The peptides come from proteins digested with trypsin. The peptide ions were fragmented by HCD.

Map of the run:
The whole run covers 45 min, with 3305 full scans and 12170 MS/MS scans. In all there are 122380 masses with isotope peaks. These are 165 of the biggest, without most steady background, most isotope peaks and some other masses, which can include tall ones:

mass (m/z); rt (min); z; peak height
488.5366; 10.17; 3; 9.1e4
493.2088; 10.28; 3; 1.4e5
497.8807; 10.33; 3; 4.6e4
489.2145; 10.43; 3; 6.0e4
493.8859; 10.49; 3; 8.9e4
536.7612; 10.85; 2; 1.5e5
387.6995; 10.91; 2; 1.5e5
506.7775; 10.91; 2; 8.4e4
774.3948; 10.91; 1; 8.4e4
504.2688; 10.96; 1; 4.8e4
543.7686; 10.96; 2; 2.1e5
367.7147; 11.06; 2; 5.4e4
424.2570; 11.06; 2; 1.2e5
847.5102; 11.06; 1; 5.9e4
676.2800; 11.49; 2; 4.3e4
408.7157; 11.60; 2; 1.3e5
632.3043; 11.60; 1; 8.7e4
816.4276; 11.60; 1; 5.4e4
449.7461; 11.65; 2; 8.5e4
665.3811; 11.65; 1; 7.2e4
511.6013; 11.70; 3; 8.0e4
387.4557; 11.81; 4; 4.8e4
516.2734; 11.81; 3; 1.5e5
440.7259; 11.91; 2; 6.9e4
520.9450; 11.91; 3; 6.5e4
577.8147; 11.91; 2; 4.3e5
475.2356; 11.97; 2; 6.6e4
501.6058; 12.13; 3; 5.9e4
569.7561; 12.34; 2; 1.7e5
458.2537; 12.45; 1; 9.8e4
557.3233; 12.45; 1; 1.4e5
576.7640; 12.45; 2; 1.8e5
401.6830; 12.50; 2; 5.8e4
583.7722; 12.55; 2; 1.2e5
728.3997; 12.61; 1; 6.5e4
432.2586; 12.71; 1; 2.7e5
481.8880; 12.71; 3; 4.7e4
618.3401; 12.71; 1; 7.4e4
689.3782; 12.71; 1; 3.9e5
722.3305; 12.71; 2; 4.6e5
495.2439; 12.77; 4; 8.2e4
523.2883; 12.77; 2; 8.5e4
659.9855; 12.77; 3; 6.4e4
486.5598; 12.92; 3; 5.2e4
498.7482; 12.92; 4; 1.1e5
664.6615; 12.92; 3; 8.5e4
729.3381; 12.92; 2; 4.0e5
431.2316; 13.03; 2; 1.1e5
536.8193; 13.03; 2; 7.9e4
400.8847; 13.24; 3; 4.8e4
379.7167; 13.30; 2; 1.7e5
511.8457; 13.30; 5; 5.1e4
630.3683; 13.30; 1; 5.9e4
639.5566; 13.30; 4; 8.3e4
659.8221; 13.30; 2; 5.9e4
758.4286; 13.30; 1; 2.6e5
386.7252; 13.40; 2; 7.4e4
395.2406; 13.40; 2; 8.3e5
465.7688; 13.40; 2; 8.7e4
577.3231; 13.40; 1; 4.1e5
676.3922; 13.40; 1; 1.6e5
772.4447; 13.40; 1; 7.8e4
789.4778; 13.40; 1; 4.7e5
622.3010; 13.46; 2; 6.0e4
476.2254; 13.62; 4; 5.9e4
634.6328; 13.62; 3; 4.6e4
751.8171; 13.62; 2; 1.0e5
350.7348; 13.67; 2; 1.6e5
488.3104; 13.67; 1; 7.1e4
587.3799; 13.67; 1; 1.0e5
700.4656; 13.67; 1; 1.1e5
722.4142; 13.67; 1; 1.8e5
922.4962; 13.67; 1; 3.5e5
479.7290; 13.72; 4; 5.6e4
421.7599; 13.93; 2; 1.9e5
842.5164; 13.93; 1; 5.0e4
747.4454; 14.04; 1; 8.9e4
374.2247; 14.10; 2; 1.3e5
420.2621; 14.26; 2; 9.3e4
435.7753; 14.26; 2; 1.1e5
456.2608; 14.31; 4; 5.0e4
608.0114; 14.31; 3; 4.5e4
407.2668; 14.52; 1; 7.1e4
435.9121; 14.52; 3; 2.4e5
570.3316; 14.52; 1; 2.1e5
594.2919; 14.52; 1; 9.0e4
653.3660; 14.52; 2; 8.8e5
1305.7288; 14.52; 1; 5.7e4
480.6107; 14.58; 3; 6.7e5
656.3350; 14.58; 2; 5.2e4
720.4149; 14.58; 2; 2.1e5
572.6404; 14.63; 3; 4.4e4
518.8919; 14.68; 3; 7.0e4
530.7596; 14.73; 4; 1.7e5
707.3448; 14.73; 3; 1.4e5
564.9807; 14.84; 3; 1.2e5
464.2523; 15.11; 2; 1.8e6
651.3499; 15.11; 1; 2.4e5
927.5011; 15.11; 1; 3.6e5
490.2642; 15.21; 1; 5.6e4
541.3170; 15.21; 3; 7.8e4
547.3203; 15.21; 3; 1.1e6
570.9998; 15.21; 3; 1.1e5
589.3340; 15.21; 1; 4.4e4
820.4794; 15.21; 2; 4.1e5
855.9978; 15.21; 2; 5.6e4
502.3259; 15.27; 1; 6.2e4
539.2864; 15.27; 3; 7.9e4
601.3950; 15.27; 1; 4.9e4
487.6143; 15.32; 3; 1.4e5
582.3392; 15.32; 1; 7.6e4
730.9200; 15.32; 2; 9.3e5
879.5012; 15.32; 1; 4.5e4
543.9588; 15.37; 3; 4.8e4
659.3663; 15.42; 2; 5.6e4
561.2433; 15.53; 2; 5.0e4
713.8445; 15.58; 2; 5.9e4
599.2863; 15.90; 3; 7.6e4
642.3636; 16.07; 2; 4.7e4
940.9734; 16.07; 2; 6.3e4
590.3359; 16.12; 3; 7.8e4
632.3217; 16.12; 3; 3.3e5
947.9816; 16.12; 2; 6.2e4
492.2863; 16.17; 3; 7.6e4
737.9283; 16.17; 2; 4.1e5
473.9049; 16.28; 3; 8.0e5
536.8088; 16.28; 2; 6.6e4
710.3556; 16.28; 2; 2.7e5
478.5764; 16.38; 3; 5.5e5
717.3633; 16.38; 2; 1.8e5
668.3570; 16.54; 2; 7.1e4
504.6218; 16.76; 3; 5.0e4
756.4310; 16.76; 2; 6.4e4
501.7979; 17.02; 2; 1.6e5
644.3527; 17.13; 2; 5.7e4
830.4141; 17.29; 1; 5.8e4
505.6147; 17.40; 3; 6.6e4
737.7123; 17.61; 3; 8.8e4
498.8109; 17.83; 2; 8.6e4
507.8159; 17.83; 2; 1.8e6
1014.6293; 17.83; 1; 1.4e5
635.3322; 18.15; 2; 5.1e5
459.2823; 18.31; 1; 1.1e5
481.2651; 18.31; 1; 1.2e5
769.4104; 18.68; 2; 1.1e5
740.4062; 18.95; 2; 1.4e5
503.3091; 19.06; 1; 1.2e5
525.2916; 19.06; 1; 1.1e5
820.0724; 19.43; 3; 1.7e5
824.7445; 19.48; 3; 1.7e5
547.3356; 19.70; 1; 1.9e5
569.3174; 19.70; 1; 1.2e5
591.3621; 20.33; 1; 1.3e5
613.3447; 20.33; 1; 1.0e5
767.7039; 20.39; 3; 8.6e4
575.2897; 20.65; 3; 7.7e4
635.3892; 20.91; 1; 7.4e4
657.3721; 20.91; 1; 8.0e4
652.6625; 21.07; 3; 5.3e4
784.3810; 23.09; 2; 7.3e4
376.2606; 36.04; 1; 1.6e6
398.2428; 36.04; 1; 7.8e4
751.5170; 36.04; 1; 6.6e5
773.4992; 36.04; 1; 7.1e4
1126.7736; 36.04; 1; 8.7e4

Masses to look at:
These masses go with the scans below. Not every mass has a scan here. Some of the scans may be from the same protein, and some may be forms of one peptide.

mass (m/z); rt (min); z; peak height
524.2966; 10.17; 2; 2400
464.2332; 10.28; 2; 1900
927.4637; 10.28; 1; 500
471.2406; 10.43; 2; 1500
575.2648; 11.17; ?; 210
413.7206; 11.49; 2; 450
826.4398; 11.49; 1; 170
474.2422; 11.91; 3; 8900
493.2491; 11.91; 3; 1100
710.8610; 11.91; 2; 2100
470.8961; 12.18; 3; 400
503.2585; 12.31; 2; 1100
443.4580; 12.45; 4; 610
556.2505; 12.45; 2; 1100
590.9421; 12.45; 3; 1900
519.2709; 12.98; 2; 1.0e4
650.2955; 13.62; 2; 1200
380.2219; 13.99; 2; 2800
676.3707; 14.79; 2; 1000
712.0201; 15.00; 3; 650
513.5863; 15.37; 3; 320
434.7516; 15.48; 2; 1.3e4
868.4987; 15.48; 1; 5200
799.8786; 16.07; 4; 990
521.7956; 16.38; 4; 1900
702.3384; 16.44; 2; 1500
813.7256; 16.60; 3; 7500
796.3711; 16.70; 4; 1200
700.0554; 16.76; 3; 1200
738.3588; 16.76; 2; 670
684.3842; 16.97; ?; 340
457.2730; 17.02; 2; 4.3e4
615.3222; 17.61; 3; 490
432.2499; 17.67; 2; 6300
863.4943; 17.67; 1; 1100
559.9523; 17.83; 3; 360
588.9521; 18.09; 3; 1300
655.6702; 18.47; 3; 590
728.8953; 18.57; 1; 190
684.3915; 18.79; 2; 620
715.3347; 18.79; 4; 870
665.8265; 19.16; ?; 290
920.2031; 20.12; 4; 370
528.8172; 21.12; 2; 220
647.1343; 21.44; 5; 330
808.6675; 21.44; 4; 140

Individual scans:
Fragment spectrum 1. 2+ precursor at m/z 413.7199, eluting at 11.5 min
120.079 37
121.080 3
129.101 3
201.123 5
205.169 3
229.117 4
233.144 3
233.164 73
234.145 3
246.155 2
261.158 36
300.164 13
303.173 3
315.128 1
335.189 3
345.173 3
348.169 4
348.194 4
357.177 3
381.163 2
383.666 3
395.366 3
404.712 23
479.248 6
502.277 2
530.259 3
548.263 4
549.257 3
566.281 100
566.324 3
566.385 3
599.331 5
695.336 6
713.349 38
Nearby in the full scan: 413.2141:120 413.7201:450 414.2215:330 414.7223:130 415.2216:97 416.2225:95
Ranking: {"LFSGSTSK": "99%"}
Interpreted peaks:
y2 +SK 234.145
y3 +T 335.189
y5 +GS 479.248
y6 +S 566.281
y7 +F 713.349
y7^2+ 357.177
b2 +LF 261.158
b3 +S 348.194
y6-18 548.263
y6-17 549.257
y7-18 695.336
y7-18^2+ 348.169
a2 233.164
prec-18^2+ 404.712
F immonium 120.079

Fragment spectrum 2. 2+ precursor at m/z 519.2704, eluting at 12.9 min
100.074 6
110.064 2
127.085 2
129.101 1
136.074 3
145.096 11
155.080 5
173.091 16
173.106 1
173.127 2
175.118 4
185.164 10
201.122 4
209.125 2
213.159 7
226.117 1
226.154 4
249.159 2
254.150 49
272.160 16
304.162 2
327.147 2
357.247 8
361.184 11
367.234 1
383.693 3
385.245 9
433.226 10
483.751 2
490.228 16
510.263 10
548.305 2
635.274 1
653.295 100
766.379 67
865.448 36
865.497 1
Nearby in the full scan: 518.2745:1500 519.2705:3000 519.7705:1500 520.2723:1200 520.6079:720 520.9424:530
Ranking: {"ATVIYEGER": "99%"}
Interpreted peaks:
y1 +R 175.118
y2 +E 304.162
y3 +G 361.184
y4 +E 490.228
y5 +Y 653.295
y5^2+ 327.147
y6 +I 766.379
y6^2+ 383.693
y7 +V 865.448
y7^2+ 433.226
y8^2+ +T 483.751
b2 +AT 173.091
b3 +V 272.160
b4 +I 385.245
b5 +Y 548.305
y5-18 635.274
b2-18 155.080
b3-18 254.150
b4-18 367.234
a2 145.096
prec-18^2+ 510.263
int TV-28 173.127
int VI-28 185.164
int TV 201.122
int VI 213.159
Y immonium 136.074

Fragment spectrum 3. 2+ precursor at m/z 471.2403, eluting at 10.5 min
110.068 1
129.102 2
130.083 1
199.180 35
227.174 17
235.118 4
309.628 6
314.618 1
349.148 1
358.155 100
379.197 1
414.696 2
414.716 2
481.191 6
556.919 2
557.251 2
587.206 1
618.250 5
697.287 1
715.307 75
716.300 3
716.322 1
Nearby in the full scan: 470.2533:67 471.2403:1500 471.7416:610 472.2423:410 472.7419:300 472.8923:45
Ranking: {"IIPHC(+57.02)C(+71.04)K": "75%"}
Interpreted peaks:
y3 +C(+57.02)C(+71.04)K 481.191
y4 +H 618.250
y4^2+ 309.628
y5 +P 715.307
y5^2+ 358.155
y6^2+ +I 414.696
b2 +II 227.174
y1-18 129.102
a2 199.180
int PH 235.118

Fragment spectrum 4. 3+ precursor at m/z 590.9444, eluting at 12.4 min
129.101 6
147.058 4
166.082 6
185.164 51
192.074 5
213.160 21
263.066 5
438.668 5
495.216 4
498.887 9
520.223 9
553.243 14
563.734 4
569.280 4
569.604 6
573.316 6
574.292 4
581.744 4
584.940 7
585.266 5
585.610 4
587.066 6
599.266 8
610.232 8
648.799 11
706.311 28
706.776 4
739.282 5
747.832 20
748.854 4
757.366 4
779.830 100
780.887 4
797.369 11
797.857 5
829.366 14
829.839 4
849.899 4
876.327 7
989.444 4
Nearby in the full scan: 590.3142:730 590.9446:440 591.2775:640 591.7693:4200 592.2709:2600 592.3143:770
Ranking: {"LVM(+15.99)DVAHIHEEC(+71.04)C(+57.02)K": "75%"}
Interpreted peaks:
y4 610.232
y5 +E 739.282
y6 +H 876.327
y6^2+ 438.668
y7^2+ +I 495.216
y8^2+ +H 563.734
y9^2+ +A 599.266
y10^2+ +V 648.799
y11^2+ +D 706.311
y12^2+ +M(+15.99) 779.830
y12^3+ 520.223
y13^2+ +V 829.366
y13^3+ 553.243
b2 +LV 213.160
b5 +M(+15.99)DV 574.292
y1-18 129.101
y12-64^2+ 747.832
y13-64^2+ 797.369
a2 185.164
prec-64^3+ 569.604
prec-18^3+ 584.940
prec-17^3+ 585.266

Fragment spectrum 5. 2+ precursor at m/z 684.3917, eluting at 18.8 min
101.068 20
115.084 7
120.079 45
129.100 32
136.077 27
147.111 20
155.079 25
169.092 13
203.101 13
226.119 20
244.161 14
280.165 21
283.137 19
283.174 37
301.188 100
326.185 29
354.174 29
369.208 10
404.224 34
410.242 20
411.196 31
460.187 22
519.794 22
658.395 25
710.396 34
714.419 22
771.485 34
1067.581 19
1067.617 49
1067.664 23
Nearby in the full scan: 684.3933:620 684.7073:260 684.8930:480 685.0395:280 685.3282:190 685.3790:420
Ranking: {"PGAGAGSVLPLFPGK": "99%"}
Interpreted peaks:
y1 +K 147.111
y3 +PG 301.188
y6 +PLF 658.395
y7 +L 771.485
b2 +PG 155.079
b3 +A 226.119
b4 +G 283.137
b5 +A 354.174
b6 +G 411.196
b9 +SVL 710.396
b12 +PLF 1067.581
y1-18 129.100
y3-18 283.174
y11-18 1067.617
F immonium 120.079

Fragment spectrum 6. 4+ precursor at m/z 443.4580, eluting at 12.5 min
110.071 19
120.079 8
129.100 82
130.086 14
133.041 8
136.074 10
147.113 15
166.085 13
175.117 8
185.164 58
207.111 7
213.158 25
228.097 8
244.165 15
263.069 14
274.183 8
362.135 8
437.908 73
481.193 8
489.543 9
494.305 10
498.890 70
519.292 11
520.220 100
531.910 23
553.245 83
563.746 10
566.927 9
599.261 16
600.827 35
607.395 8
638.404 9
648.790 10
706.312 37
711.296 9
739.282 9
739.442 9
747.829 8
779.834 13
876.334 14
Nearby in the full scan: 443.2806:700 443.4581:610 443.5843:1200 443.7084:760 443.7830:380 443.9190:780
Ranking: {"LVM(+15.99)DVAHIHEEC(+71.04)C(+57.02)K": "90%"}
Interpreted peaks:
y1 +K 147.113
y3 +C(+71.04)C(+57.02) 481.193
y5 +EE 739.282
y6 +H 876.334
y8^2+ +HI 563.746
y9^2+ +A 599.261
y10^2+ +V 648.790
y11^2+ +D 706.312
y12^2+ +M(+15.99) 779.834
y12^3+ 520.220
y13^3+ +V 553.245
b2 +LV 213.158
y1-17 130.086
y12-64^2+ 747.829
a2 185.164
int M(+15.99)D 263.069
H immonium 110.071

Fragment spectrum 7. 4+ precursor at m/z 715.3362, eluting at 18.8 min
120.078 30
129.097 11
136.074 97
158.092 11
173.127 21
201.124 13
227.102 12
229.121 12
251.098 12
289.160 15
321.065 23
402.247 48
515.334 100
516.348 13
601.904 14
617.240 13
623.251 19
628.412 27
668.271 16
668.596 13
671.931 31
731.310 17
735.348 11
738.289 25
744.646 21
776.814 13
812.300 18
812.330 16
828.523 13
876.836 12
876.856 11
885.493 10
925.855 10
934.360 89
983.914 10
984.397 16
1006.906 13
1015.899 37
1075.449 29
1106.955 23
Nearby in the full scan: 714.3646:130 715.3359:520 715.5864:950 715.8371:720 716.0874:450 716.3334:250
Ranking: {"C(+57.02)C(+57.02)TKPESERM(+15.99)PC(+57.02)AEDYLSLILNR": "90%"}
Interpreted peaks:
y2 +NR 289.160
y3 +L 402.247
y4 +I 515.334
y5 +L 628.412
y7 +LS 828.523
b2 +C(+57.02)C(+57.02) 321.065
b12^2+ 776.814
b13^2+ +A 812.330
b14^2+ +E 876.836
b15^2+ +D 934.360
b15^3+ 623.251
b16^2+ +Y 1015.899
y1-17 158.092
b15-17^2+ 925.855
b18-18^2+ 1106.955
int LS-28 173.127
int LS 201.124
int PE 227.102
Y immonium 136.074

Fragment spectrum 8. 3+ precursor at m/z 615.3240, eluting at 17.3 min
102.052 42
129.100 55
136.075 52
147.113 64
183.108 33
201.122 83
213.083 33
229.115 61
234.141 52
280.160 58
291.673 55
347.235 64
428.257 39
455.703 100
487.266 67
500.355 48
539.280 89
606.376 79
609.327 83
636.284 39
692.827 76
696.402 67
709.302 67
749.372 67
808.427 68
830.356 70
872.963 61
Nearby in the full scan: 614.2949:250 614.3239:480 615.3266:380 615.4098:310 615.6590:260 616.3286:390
Ranking: {"VESDREH(+57.02)FVDLLLSK": "40%", "VESD(+57.02)REHFVDLLLSK": "20%", "VESDRE(+57.02)HFVDLLLSK": "15%"}
Interpreted peaks for the leading candidate:
y1 +K 147.113
y2 +S 234.141
y3 +L 347.235
y13^2+ 808.427
y14^2+ +E 872.963
b2 +VE 229.115
b7^2+ 455.703
b10^2+ +FVD 636.284
b11^2+ +L 692.827
b12^2+ +L 749.372
a2 201.122
prec-18^3+ 609.327

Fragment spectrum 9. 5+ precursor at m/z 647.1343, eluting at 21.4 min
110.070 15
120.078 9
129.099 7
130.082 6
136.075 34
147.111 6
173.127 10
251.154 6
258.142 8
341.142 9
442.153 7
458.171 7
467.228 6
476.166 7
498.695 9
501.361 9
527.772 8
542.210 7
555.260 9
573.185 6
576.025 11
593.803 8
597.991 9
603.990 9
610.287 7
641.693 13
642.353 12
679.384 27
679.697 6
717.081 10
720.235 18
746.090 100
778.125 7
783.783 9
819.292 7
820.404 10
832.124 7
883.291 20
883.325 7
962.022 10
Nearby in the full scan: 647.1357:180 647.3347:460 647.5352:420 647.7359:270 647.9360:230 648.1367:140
Ranking: {"M(+15.99)PC(+57.02)AEDYLSLILNRLC(+57.02)VLHEKTPVSEK": "90%"}
Interpreted peaks:
y1 +K 147.111
y9^2+ 527.772
y15^3+ 603.990
y16^2+ +L 962.022
y16^3+ 641.693
y17^3+ +I 679.384
y18^3+ +L 717.081
y19^3+ +S 746.090
y20^3+ +L 783.783
b4 476.166
b6 +ED 720.235
b7 +Y 883.291
y2-18 258.142
y6-18 642.353
int PC(+57.02)AE 458.171
H immonium 110.070
Y immonium 136.075

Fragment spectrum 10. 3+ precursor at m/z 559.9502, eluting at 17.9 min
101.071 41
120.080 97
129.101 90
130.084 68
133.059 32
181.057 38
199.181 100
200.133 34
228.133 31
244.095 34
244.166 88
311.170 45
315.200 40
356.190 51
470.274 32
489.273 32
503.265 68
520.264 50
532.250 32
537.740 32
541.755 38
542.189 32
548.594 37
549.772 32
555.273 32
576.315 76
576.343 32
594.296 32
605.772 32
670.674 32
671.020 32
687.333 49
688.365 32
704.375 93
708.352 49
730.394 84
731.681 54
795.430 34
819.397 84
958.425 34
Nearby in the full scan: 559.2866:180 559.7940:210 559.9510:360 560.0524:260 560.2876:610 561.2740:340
Ranking: {"QNLFLNEDQFNAPK": "99%"}
Interpreted peaks:
y2 +PK 244.166
y3 +A 315.200
y5 +FN 576.315
y6 +Q 704.375
y7 +D 819.397
b3 +QNL 356.190
b4 +F 503.265
b6 +LN 730.394
y1-18 129.101
y1-17 130.084
y6-17 687.333
a1 101.071
int NL 228.133
int NE 244.095
F immonium 120.080

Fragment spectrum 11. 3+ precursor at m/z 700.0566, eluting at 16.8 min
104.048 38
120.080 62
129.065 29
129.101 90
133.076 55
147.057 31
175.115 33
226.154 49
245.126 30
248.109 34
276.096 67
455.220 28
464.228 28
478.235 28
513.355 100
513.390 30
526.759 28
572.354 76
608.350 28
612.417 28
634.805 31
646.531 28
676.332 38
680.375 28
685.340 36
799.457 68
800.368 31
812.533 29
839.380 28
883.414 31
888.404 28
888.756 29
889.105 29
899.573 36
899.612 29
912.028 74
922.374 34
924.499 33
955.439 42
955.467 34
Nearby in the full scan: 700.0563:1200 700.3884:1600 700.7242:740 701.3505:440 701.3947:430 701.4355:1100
Ranking: {"TC(+71.04)PKPDELPFSTVVPLKR": "40%"}
Interpreted peaks:
y4 513.355
y5 +V 612.417
y7 +TV 812.533
y8 +S 899.573
y10^2+ +PF 572.354
y14^2+ 799.457
y16^2+ +PK 912.028
b8 955.467
b8^2+ 478.235
b9^2+ +P 526.759
b11-18^2+ 634.805
b12-18^2+ 685.340
a2 248.109
int PK 226.154
int PDEL 455.220
F immonium 120.080

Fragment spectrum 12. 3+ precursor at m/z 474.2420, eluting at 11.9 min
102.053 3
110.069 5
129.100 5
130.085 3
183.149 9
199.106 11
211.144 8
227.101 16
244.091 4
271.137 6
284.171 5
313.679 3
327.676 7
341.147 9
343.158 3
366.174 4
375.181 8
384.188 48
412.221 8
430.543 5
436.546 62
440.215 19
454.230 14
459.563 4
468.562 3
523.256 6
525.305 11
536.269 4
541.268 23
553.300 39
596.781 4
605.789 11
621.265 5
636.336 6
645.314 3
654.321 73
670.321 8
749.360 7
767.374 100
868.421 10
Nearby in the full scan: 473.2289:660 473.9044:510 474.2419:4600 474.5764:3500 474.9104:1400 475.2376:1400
Ranking: {"LPENVTPEEQHK": "99%"}
Interpreted peaks:
y2 +HK 284.171
y4 +EQ 541.268
y4^2+ 271.137
y5 +E 670.321
y6 +P 767.374
y6^2+ 384.188
y7 +T 868.421
y10^2+ +ENV 605.789
y11^2+ +P 654.321
y11^3+ 436.546
b2 +LP 211.144
b4 +EN 454.230
b5 +V 553.300
y1-17 130.085
y4-18 523.256
y6-18 749.360
y6-18^2+ 375.181
y10-18^2+ 596.781
y11-18^2+ 645.314
b5-17 536.269
b6-18 636.336
a2 183.149
a5 525.305
prec-17^3+ 468.562
int TP 199.106
int PE 227.101
int EN 244.091
int PEN 341.147
int NVTP 412.221
int PENV 440.215
int PEEQH 621.265
H immonium 110.069

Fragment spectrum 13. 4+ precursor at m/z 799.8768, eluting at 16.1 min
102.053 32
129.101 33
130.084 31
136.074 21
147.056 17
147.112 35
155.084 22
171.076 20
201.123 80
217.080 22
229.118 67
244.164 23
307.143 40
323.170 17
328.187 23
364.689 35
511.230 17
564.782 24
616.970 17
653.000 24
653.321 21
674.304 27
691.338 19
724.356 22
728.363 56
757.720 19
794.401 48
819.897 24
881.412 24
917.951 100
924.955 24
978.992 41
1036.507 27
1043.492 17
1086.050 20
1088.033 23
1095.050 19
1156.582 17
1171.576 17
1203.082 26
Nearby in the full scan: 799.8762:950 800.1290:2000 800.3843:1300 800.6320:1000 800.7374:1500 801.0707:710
Ranking: {"SEGSSC(+57.02)ALESPGSVPVGIC(+71.04)HGSLGEPQGNQGK": "35%"}
Interpreted peaks:
y1 +K 147.112
y7 728.363
y7^2+ 364.689
y12 1171.576
y18^2+ 924.955
y18^3+ 616.970
y22^2+ 1095.050
y24^2+ +ES 1203.082
b2 +SE 217.080
y1-18 129.101
y22-18^2+ 1086.050

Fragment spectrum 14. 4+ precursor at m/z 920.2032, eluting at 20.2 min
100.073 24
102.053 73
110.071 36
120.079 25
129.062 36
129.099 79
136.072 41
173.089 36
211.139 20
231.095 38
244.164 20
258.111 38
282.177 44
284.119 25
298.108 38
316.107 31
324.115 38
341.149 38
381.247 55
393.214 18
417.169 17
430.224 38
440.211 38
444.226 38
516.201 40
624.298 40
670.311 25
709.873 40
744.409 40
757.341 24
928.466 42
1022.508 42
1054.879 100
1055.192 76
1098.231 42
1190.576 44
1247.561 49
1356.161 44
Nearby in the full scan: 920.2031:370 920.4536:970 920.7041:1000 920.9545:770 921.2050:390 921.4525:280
Ranking: {"AGEEEPLAVAWSTHGPADLVLTSVGPQHAGTYSC(+71.04)R": "30%"}
Interpreted peaks:
y6 757.341
y11 1247.561
y11^2+ 624.298
y25^2+ 1356.161
y29^3+ 1022.508
y30^3+ +P 1054.879
b3 +AGE 258.111
b5 +EE 516.201
int GPAD 341.149
int VAWS 444.226
H immonium 110.071

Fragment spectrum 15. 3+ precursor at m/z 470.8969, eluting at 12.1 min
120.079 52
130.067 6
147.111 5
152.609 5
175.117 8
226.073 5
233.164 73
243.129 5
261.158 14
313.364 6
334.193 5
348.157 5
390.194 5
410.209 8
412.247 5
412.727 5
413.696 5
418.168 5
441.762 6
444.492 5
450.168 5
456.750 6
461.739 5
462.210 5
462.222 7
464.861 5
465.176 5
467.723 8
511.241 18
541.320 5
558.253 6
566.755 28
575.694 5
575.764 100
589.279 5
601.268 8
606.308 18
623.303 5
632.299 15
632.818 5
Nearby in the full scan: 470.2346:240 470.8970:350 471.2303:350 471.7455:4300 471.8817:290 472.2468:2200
Ranking: {"FIESDNVC(+57.02)E(+14.02)KR": "60%", "FIESDNVC(+57.02)EK(+14.02)R": "30%"}
Interpreted peaks for the leading candidate:
y1 +R 175.117
y4 +C(+57.02)E(+14.02)K 606.308
y6^2+ +NV 410.209
y7^2+ +D 467.723
y8^2+ +S 511.241
y9^2+ +E 575.764
y10^2+ +I 632.299
b2 +FI 261.158
y4-17 589.279
y9-18^2+ 566.755
y10-18^2+ 623.303
a2 233.164
F immonium 120.079

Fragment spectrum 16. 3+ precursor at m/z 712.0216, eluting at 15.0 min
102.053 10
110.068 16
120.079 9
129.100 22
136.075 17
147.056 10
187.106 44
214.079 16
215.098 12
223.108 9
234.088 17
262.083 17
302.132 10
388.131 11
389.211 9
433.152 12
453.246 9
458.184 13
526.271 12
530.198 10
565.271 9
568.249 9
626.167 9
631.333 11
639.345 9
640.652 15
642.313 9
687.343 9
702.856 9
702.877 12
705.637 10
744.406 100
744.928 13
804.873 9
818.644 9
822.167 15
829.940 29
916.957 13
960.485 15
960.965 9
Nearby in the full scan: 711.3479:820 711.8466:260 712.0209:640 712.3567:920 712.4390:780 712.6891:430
Ranking: {"DVSC(+57.02)GNPPQVE(+14.02)NAIIHNQK": "35%"}
Interpreted peaks:
y3 +NQK 389.211
y4 +H 526.271
y5 +I 639.345
y12^2+ 702.877
y16^2+ 916.957
y17^2+ +S 960.485
b2 +DV 215.098
b3 +S 302.132
y1-18 129.100
a2 187.106
H immonium 110.068

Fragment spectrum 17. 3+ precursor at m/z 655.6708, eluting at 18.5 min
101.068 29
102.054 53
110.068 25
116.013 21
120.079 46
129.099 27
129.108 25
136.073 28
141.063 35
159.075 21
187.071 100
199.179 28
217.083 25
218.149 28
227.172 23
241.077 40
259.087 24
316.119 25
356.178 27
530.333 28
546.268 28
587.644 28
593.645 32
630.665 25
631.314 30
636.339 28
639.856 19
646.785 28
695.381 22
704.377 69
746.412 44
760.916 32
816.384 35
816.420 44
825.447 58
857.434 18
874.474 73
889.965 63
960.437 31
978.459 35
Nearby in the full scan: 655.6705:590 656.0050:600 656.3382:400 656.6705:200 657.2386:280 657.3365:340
Ranking: {"GEEELEKYIQESQALAK": "99%"}
Interpreted peaks:
y2 +AK 218.149
y5 +QAL 530.333
y7 +ES 746.412
y8 +Q 874.474
y11^2+ +KYI 639.856
y12^2+ +E 704.377
y13^2+ +L 760.916
y14^2+ +E 825.447
y15^2+ +E 889.965
y15^3+ 593.645
b2 +GE 187.071
b3 +E 316.119
b8 978.459
b9^2+ +I 546.268
y8-17 857.434
y12-18^2+ 695.381
y14-18^2+ 816.420
b8-18 960.437
a2 159.075
int ES 217.083
E immonium 102.054

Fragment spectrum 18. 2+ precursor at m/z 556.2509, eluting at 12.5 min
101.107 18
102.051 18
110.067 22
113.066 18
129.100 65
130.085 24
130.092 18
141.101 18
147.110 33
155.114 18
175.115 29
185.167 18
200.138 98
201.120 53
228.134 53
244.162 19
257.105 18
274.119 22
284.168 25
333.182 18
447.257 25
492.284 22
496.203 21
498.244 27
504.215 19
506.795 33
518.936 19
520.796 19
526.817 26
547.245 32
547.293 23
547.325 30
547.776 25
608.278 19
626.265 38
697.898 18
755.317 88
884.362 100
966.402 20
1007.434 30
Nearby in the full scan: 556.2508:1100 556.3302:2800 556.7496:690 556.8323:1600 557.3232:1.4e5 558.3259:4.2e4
Ranking: {"NLEE(+14.02)NYC(+57.02)R": "25%", "NLEENYC(+57.02)R(+14.02)": "10%"}
Interpreted peaks for the leading candidate:
y5 755.317
y6 +E 884.362
b2 +NL 228.134
a2 200.138
prec-18^2+ 547.245

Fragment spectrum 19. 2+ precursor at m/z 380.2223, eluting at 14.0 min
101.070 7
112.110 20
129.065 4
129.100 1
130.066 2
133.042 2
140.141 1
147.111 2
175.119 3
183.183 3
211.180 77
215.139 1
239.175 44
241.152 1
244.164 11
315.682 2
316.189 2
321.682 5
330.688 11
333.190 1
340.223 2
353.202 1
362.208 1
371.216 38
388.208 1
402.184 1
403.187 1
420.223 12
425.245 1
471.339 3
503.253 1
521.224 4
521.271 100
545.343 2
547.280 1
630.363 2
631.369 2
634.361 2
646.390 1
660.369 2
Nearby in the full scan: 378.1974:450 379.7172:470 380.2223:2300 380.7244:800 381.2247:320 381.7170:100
Ranking: {"(+26.02)-VLTSSAR": "55%"}
Interpreted peaks:
y1 +R 175.119
y3 +SA 333.190
y4 +S 420.223
y5 +T 521.271
y6 +L 634.361
b2 +(+26.02)-VL 239.175
b3 +T 340.223
y4-17 403.187
y5-18 503.253
a2 211.180
prec-18^2+ 371.216
int LT 215.139

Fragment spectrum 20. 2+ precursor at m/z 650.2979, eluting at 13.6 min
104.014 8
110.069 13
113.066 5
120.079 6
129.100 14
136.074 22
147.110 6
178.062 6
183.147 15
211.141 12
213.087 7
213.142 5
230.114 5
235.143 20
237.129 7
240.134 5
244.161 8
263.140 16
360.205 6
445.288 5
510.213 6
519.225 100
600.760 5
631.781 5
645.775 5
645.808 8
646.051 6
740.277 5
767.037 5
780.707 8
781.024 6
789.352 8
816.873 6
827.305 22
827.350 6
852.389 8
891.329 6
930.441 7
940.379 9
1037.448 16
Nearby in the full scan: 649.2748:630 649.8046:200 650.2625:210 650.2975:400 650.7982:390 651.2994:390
Ranking: not identified

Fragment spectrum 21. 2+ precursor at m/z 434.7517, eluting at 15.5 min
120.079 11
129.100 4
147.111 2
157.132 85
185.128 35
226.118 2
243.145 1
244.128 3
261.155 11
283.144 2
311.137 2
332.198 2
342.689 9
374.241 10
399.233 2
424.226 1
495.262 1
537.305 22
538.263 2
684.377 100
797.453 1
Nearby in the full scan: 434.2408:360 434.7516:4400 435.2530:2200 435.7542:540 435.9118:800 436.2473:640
Ranking: {"AIFYINK": "99%"}
Interpreted peaks:
y1 +K 147.111
y2 +N 261.155
y3 +I 374.241
y4 +Y 537.305
y5 +F 684.377
y5^2+ 342.689
y6 +I 797.453
y6^2+ 399.233
b2 +AI 185.128
b3 +F 332.198
b4 +Y 495.262
y2-18 243.145
y2-17 244.128
a2 157.132
int IFY 424.226
F immonium 120.079

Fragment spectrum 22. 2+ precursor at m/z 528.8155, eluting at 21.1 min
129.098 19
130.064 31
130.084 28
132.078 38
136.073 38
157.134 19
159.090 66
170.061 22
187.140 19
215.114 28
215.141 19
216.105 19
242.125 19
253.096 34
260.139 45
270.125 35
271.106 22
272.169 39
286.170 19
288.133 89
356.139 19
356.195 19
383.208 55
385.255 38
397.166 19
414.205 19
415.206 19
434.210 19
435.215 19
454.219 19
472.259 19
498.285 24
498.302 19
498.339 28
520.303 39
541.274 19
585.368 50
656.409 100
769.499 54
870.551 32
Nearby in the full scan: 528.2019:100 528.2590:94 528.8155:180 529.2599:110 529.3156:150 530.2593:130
Ranking: {"WTIASLIPR": "99%"}
Interpreted peaks:
y2 +PR 272.169
y3 +I 385.255
y4 +L 498.339
y5 +S 585.368
y6 +A 656.409
y7 +I 769.499
y8 +T 870.551
b2 +WT 288.133
b4 +IA 472.259
b2-18 270.125
b3-18 383.208
b5-18 541.274
a2 260.139
prec-17^2+ 520.303
W immonium 159.090

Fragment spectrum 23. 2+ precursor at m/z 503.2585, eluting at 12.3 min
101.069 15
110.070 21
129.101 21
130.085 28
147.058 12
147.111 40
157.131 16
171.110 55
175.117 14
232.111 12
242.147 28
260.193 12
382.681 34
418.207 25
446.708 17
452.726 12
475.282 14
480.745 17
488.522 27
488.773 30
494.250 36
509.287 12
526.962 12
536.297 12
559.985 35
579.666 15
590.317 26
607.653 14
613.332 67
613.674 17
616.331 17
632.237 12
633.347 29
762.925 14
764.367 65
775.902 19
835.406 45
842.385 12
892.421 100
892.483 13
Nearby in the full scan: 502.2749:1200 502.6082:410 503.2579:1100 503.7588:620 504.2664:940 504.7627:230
Ranking: {"LGAC(+71.04)DNTLK": "90%"}
Interpreted peaks:
y1 +K 147.111
y2 +L 260.193
y4 +NT 475.282
y5 +D 590.317
y6 +C(+71.04) 764.367
y6^2+ 382.681
y7 +A 835.406
y7^2+ 418.207
y8 +G 892.421
y8^2+ 446.708
b2 +LG 171.110
b3 +A 242.147
y1-18 129.101
y1-17 130.085
b8-17 842.385
prec-18^2+ 494.250

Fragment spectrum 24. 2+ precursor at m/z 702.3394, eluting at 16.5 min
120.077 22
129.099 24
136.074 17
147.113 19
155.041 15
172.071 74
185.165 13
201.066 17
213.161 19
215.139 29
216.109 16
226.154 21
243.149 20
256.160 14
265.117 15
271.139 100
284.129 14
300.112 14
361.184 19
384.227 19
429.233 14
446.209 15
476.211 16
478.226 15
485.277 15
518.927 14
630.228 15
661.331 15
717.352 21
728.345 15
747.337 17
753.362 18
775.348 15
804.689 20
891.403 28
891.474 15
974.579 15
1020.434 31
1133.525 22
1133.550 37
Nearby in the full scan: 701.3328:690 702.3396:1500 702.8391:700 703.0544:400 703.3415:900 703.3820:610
Ranking: {"GNVLEC(+71.04)LQDGER": "90%"}
Interpreted peaks:
y3 +GER 361.184
y4 +D 476.211
y6 +LQ 717.352
y7 +C(+71.04) 891.403
y7^2+ 446.209
y8 +E 1020.434
y9 +L 1133.525
b2 +GN 172.071
b3 +V 271.139
b4 +L 384.227
a3 243.149
int VL-28 185.165
int VL 213.161

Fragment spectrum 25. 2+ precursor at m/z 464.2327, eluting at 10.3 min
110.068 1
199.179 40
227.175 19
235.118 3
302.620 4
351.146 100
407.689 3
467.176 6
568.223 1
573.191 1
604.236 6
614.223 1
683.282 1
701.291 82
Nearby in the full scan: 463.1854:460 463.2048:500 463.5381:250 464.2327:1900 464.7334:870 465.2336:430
Ranking: {"IIPHC(+57.02)C(+57.02)K": "98%"}
Interpreted peaks:
y3 +C(+57.02)C(+57.02)K 467.176
y4 +H 604.236
y4^2+ 302.620
y5 +P 701.291
y5^2+ 351.146
y6^2+ +I 407.689
b2 +II 227.175
a2 199.179
int PH 235.118
H immonium 110.068

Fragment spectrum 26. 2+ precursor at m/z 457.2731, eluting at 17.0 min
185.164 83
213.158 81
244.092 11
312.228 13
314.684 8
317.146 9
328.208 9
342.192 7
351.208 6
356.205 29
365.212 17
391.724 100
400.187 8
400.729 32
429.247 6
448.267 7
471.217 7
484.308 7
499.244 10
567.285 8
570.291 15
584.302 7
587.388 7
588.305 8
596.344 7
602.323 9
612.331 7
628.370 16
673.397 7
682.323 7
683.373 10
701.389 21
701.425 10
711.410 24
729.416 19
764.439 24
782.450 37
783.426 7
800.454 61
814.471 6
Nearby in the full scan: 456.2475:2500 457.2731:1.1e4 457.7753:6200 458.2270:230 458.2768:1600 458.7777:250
Ranking: {"LATVVPE(+57.02)K": "40%", "LATVVPEK(+57.02)": "5%"}
Interpreted peaks for the leading candidate:
y5 628.370
y5^2+ 314.684
y6 +T 729.416
y6^2+ 365.212
y7 +A 800.454
y7^2+ 400.729
b5 484.308
y6-18 711.410
y6-18^2+ 356.205
y7-18 782.450
y7-17 783.426
y7-18^2+ 391.724
prec-18^2+ 448.267

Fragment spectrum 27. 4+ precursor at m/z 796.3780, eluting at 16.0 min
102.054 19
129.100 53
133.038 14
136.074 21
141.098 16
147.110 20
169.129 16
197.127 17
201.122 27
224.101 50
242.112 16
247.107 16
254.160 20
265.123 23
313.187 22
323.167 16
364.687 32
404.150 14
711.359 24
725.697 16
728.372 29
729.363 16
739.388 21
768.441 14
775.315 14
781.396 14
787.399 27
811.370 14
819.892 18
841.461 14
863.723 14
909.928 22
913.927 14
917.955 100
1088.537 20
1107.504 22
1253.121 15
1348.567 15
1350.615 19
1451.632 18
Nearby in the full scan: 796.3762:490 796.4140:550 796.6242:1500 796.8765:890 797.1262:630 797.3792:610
Ranking: {"SEGSSC(+57.02)ALESPGSVPVGIC(+57.02)HGSLGEPQGNQGK": "60%"}
Interpreted peaks:
y1 +K 147.110
y7 728.372
y7^2+ 364.687
y16^2+ 819.892
y18^2+ +PV 917.955
y22^3+ 725.697
b14 1348.567
y14-17 1451.632
y16-17^2+ 811.370

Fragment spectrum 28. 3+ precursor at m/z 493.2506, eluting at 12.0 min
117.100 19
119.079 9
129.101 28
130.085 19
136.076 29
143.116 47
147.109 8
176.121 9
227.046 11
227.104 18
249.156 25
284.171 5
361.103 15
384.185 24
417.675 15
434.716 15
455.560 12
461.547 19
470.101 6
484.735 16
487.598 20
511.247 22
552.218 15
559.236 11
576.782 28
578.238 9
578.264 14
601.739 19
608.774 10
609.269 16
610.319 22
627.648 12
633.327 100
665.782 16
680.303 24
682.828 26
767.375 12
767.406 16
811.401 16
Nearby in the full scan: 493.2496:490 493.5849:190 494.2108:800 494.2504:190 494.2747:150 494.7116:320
Ranking: {"LPE(+57.02)NVTPEEQHK": "20%", "(+57.02)-LPENVTPEEQHK": "15%"}
Interpreted peaks for the leading candidate:
y2 +HK 284.171
y6 767.375
y6^2+ 384.185
y7^2+ +T 434.716
y11^2+ 682.828
b4 511.247
b5 +V 610.319
y1-18 129.101
y1-17 130.085

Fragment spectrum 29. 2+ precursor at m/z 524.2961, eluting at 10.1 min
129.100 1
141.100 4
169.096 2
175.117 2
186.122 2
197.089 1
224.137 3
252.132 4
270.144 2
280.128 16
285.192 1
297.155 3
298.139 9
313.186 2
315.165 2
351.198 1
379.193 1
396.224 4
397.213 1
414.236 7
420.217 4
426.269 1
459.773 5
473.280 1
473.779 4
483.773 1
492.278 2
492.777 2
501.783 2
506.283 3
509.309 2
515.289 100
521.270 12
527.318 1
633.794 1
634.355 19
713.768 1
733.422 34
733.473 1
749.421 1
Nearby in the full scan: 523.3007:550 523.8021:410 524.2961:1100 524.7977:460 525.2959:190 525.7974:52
Ranking: {"EK(+57.02)VLTSSAR": "70%"}
Interpreted peaks:
y1 +R 175.117
y4 +SSA 420.217
y5 +T 521.270
y6 +L 634.355
y7 +V 733.422
y8^2+ +K(+57.02) 459.773
b2 +EK(+57.02) 315.165
b3 +V 414.236
b4 +L 527.318
y5-18^2+ 252.132
b2-18 297.155
b2-17 298.139
b3-18 396.224
b3-17 397.213
b4-18 509.309
prec-18^2+ 515.289
int K(+57.02)V 285.192

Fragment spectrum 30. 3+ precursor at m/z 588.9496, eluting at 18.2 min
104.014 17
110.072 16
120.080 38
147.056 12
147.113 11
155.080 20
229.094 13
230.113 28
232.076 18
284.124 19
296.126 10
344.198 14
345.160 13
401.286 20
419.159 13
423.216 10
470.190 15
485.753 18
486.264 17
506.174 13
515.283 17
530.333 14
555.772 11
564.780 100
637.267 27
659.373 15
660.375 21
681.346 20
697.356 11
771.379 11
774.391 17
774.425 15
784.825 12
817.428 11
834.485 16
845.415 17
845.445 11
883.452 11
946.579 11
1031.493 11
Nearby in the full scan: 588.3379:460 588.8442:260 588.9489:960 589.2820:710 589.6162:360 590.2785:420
Ranking: {"E(+14.02)YC(+57.02)GIPGEADEELLR": "85%"}
Interpreted peaks:
y3 +LLR 401.286
y4 +E 530.333
y5 +E 659.373
y6 +D 774.391
y7 +A 845.445
y7^2+ 423.216
y9 +GE 1031.493
y10^2+ +P 564.780
b5 637.267
y10-18^2+ 555.772
b4-18 506.174
int PGE 284.124
int PGEAD 470.190

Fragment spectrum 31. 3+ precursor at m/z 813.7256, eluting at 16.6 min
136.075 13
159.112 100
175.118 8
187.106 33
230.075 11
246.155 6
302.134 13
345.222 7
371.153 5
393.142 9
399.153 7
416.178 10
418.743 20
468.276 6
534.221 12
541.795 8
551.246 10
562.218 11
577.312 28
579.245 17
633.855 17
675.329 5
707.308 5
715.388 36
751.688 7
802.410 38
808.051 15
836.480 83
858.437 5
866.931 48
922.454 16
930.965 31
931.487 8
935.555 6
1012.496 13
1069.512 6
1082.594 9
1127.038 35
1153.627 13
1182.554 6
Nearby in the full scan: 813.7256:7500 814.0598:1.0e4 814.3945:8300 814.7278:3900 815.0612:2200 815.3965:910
Ranking: {"SVDNYQEC(+71.04)YLAM(+15.99)VPSHAVVAR": "90%"}
Interpreted peaks:
y1 +R 175.118
y2 +A 246.155
y3 +V 345.222
y8 836.480
y8^2+ 418.743
y9 +V 935.555
y9^2+ 468.276
y10 +M(+15.99) 1082.594
y10^2+ 541.795
y11 +A 1153.627
y11^2+ 577.312
y12^2+ +L 633.855
y13^2+ +Y 715.388
y14^2+ +C(+71.04) 802.410
y15^2+ +E 866.931
y16^2+ +Q 930.965
y17^2+ +Y 1012.496
y18^2+ +N 1069.512
y19^2+ +D 1127.038
y19^3+ 751.688
b2 +SV 187.106
b3 +D 302.134
b4 +N 416.178
b5 +Y 579.245
b6 +Q 707.308
y16-17^2+ 922.454
b4-17 399.153
b5-17 562.218
a2 159.112
a5 551.246
prec-17^3+ 808.051
int DNY 393.142
Y immonium 136.075

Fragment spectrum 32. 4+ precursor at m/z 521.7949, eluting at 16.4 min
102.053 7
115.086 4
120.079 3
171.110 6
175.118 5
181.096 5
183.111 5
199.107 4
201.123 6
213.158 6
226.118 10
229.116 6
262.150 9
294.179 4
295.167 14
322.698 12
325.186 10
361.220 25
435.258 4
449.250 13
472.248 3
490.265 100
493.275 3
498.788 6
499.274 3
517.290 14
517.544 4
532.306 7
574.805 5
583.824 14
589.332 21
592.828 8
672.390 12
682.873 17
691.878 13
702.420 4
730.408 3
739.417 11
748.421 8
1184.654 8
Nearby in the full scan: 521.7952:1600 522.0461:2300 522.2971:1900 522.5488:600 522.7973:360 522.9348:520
Ranking: {"QIVE(-18.01)SFVPRIC(+57.02)ALVIDSR": "20%", "TPGSPGNLQVRKFLEATLR": "20%", "QIVES(-18.01)FVPRIC(+57.02)ALVIDSR": "15%"}
Interpreted peaks for the leading candidate:
y1 +R 175.118
y2 +S 262.150
y4 +ID 490.265
y5 +V 589.332
y5^2+ 295.167
y6 +L 702.420
b12^2+ 691.878
b13^2+ +L 748.421
y4-18 472.248
y10-18 1184.654
y10-18^2+ 592.828
b12-18^2+ 682.873
b13-18^2+ 739.417
prec-18^4+ 517.290
F immonium 120.079
prec-18^4+ isotope 517.544

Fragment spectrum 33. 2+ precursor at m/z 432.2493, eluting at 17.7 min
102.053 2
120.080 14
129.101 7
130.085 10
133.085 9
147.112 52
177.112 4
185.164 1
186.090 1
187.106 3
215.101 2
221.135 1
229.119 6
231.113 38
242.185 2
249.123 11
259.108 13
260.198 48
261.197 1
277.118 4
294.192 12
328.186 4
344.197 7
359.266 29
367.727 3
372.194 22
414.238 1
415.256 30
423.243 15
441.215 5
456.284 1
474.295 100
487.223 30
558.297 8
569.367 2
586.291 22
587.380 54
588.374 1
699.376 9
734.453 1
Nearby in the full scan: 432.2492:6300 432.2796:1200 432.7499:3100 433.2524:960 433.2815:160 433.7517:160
Ranking: {"EFLDVIK": "99%"}
Interpreted peaks:
y1 +K 147.112
y2 +I 260.198
y3 +V 359.266
y4 +D 474.295
y5 +L 587.380
y5^2+ 294.192
y6 +F 734.453
y6^2+ 367.727
b2 +EF 277.118
y1-18 129.101
y1-17 130.085
y2-18 242.185
y4-18 456.284
y5-18 569.367
b2-18 259.108
b3-18 372.194
b4-18 487.223
b5-18 586.291
b6-18 699.376
a2 249.123
prec-18^2+ 423.243
int DV 215.101
int LD 229.119
int LDV 328.186
F immonium 120.080

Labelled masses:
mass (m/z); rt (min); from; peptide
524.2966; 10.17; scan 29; EK(+57.02)VLTSSAR (uncertain)
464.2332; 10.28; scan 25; IIPHC(+57.02)C(+57.02)K
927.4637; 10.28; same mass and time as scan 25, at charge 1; IIPHC(+57.02)C(+57.02)K
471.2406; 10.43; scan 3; IIPHC(+57.02)C(+71.04)K (uncertain)
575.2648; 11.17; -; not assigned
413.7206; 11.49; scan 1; LFSGSTSK
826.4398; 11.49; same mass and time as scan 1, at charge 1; LFSGSTSK
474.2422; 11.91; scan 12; LPENVTPEEQHK
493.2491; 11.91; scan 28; LPE(+57.02)NVTPEEQHK (only a guess)
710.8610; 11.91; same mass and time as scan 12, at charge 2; LPENVTPEEQHK
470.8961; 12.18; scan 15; FIESDNVC(+57.02)E(+14.02)KR (site uncertain)
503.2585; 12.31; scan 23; LGAC(+71.04)DNTLK
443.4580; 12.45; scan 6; LVM(+15.99)DVAHIHEEC(+71.04)C(+57.02)K
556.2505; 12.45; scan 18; NLEE(+14.02)NYC(+57.02)R (only a guess)
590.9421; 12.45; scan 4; LVM(+15.99)DVAHIHEEC(+71.04)C(+57.02)K (uncertain)
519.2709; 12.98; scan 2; ATVIYEGER
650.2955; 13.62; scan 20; not assigned
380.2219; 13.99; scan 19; (+26.02)-VLTSSAR (uncertain)
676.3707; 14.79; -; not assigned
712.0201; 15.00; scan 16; DVSC(+57.02)GNPPQVE(+14.02)NAIIHNQK (only a guess)
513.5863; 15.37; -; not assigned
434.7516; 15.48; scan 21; AIFYINK
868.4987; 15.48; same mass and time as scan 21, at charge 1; AIFYINK
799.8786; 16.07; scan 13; SEGSSC(+57.02)ALESPGSVPVGIC(+71.04)HGSLGEPQGNQGK (only a guess)
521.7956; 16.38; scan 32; QIVE(-18.01)SFVPRIC(+57.02)ALVIDSR (only a guess)
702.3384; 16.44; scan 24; GNVLEC(+71.04)LQDGER
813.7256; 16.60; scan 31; SVDNYQEC(+71.04)YLAM(+15.99)VPSHAVVAR
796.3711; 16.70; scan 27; SEGSSC(+57.02)ALESPGSVPVGIC(+57.02)HGSLGEPQGNQGK (uncertain)
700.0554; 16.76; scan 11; TC(+71.04)PKPDELPFSTVVPLKR (only a guess)
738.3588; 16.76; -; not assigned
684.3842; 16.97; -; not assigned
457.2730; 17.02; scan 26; LATVVPE(+57.02)K (only a guess)
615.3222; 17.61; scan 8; VESDREH(+57.02)FVDLLLSK (only a guess)
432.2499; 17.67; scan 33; EFLDVIK
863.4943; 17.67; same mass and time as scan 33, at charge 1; EFLDVIK
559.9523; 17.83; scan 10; QNLFLNEDQFNAPK
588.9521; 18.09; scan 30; E(+14.02)YC(+57.02)GIPGEADEELLR
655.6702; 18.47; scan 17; GEEELEKYIQESQALAK
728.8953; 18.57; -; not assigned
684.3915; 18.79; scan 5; PGAGAGSVLPLFPGK
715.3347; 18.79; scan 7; C(+57.02)C(+57.02)TKPESERM(+15.99)PC(+57.02)AEDYLSLILNR
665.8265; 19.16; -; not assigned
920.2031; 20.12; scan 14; AGEEEPLAVAWSTHGPADLVLTSVGPQHAGTYSC(+71.04)R (only a guess)
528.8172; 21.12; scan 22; WTIASLIPR
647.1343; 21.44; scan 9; M(+15.99)PC(+57.02)AEDYLSLILNRLC(+57.02)VLHEKTPVSEK
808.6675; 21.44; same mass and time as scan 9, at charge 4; M(+15.99)PC(+57.02)AEDYLSLILNRLC(+57.02)VLHEKTPVSEK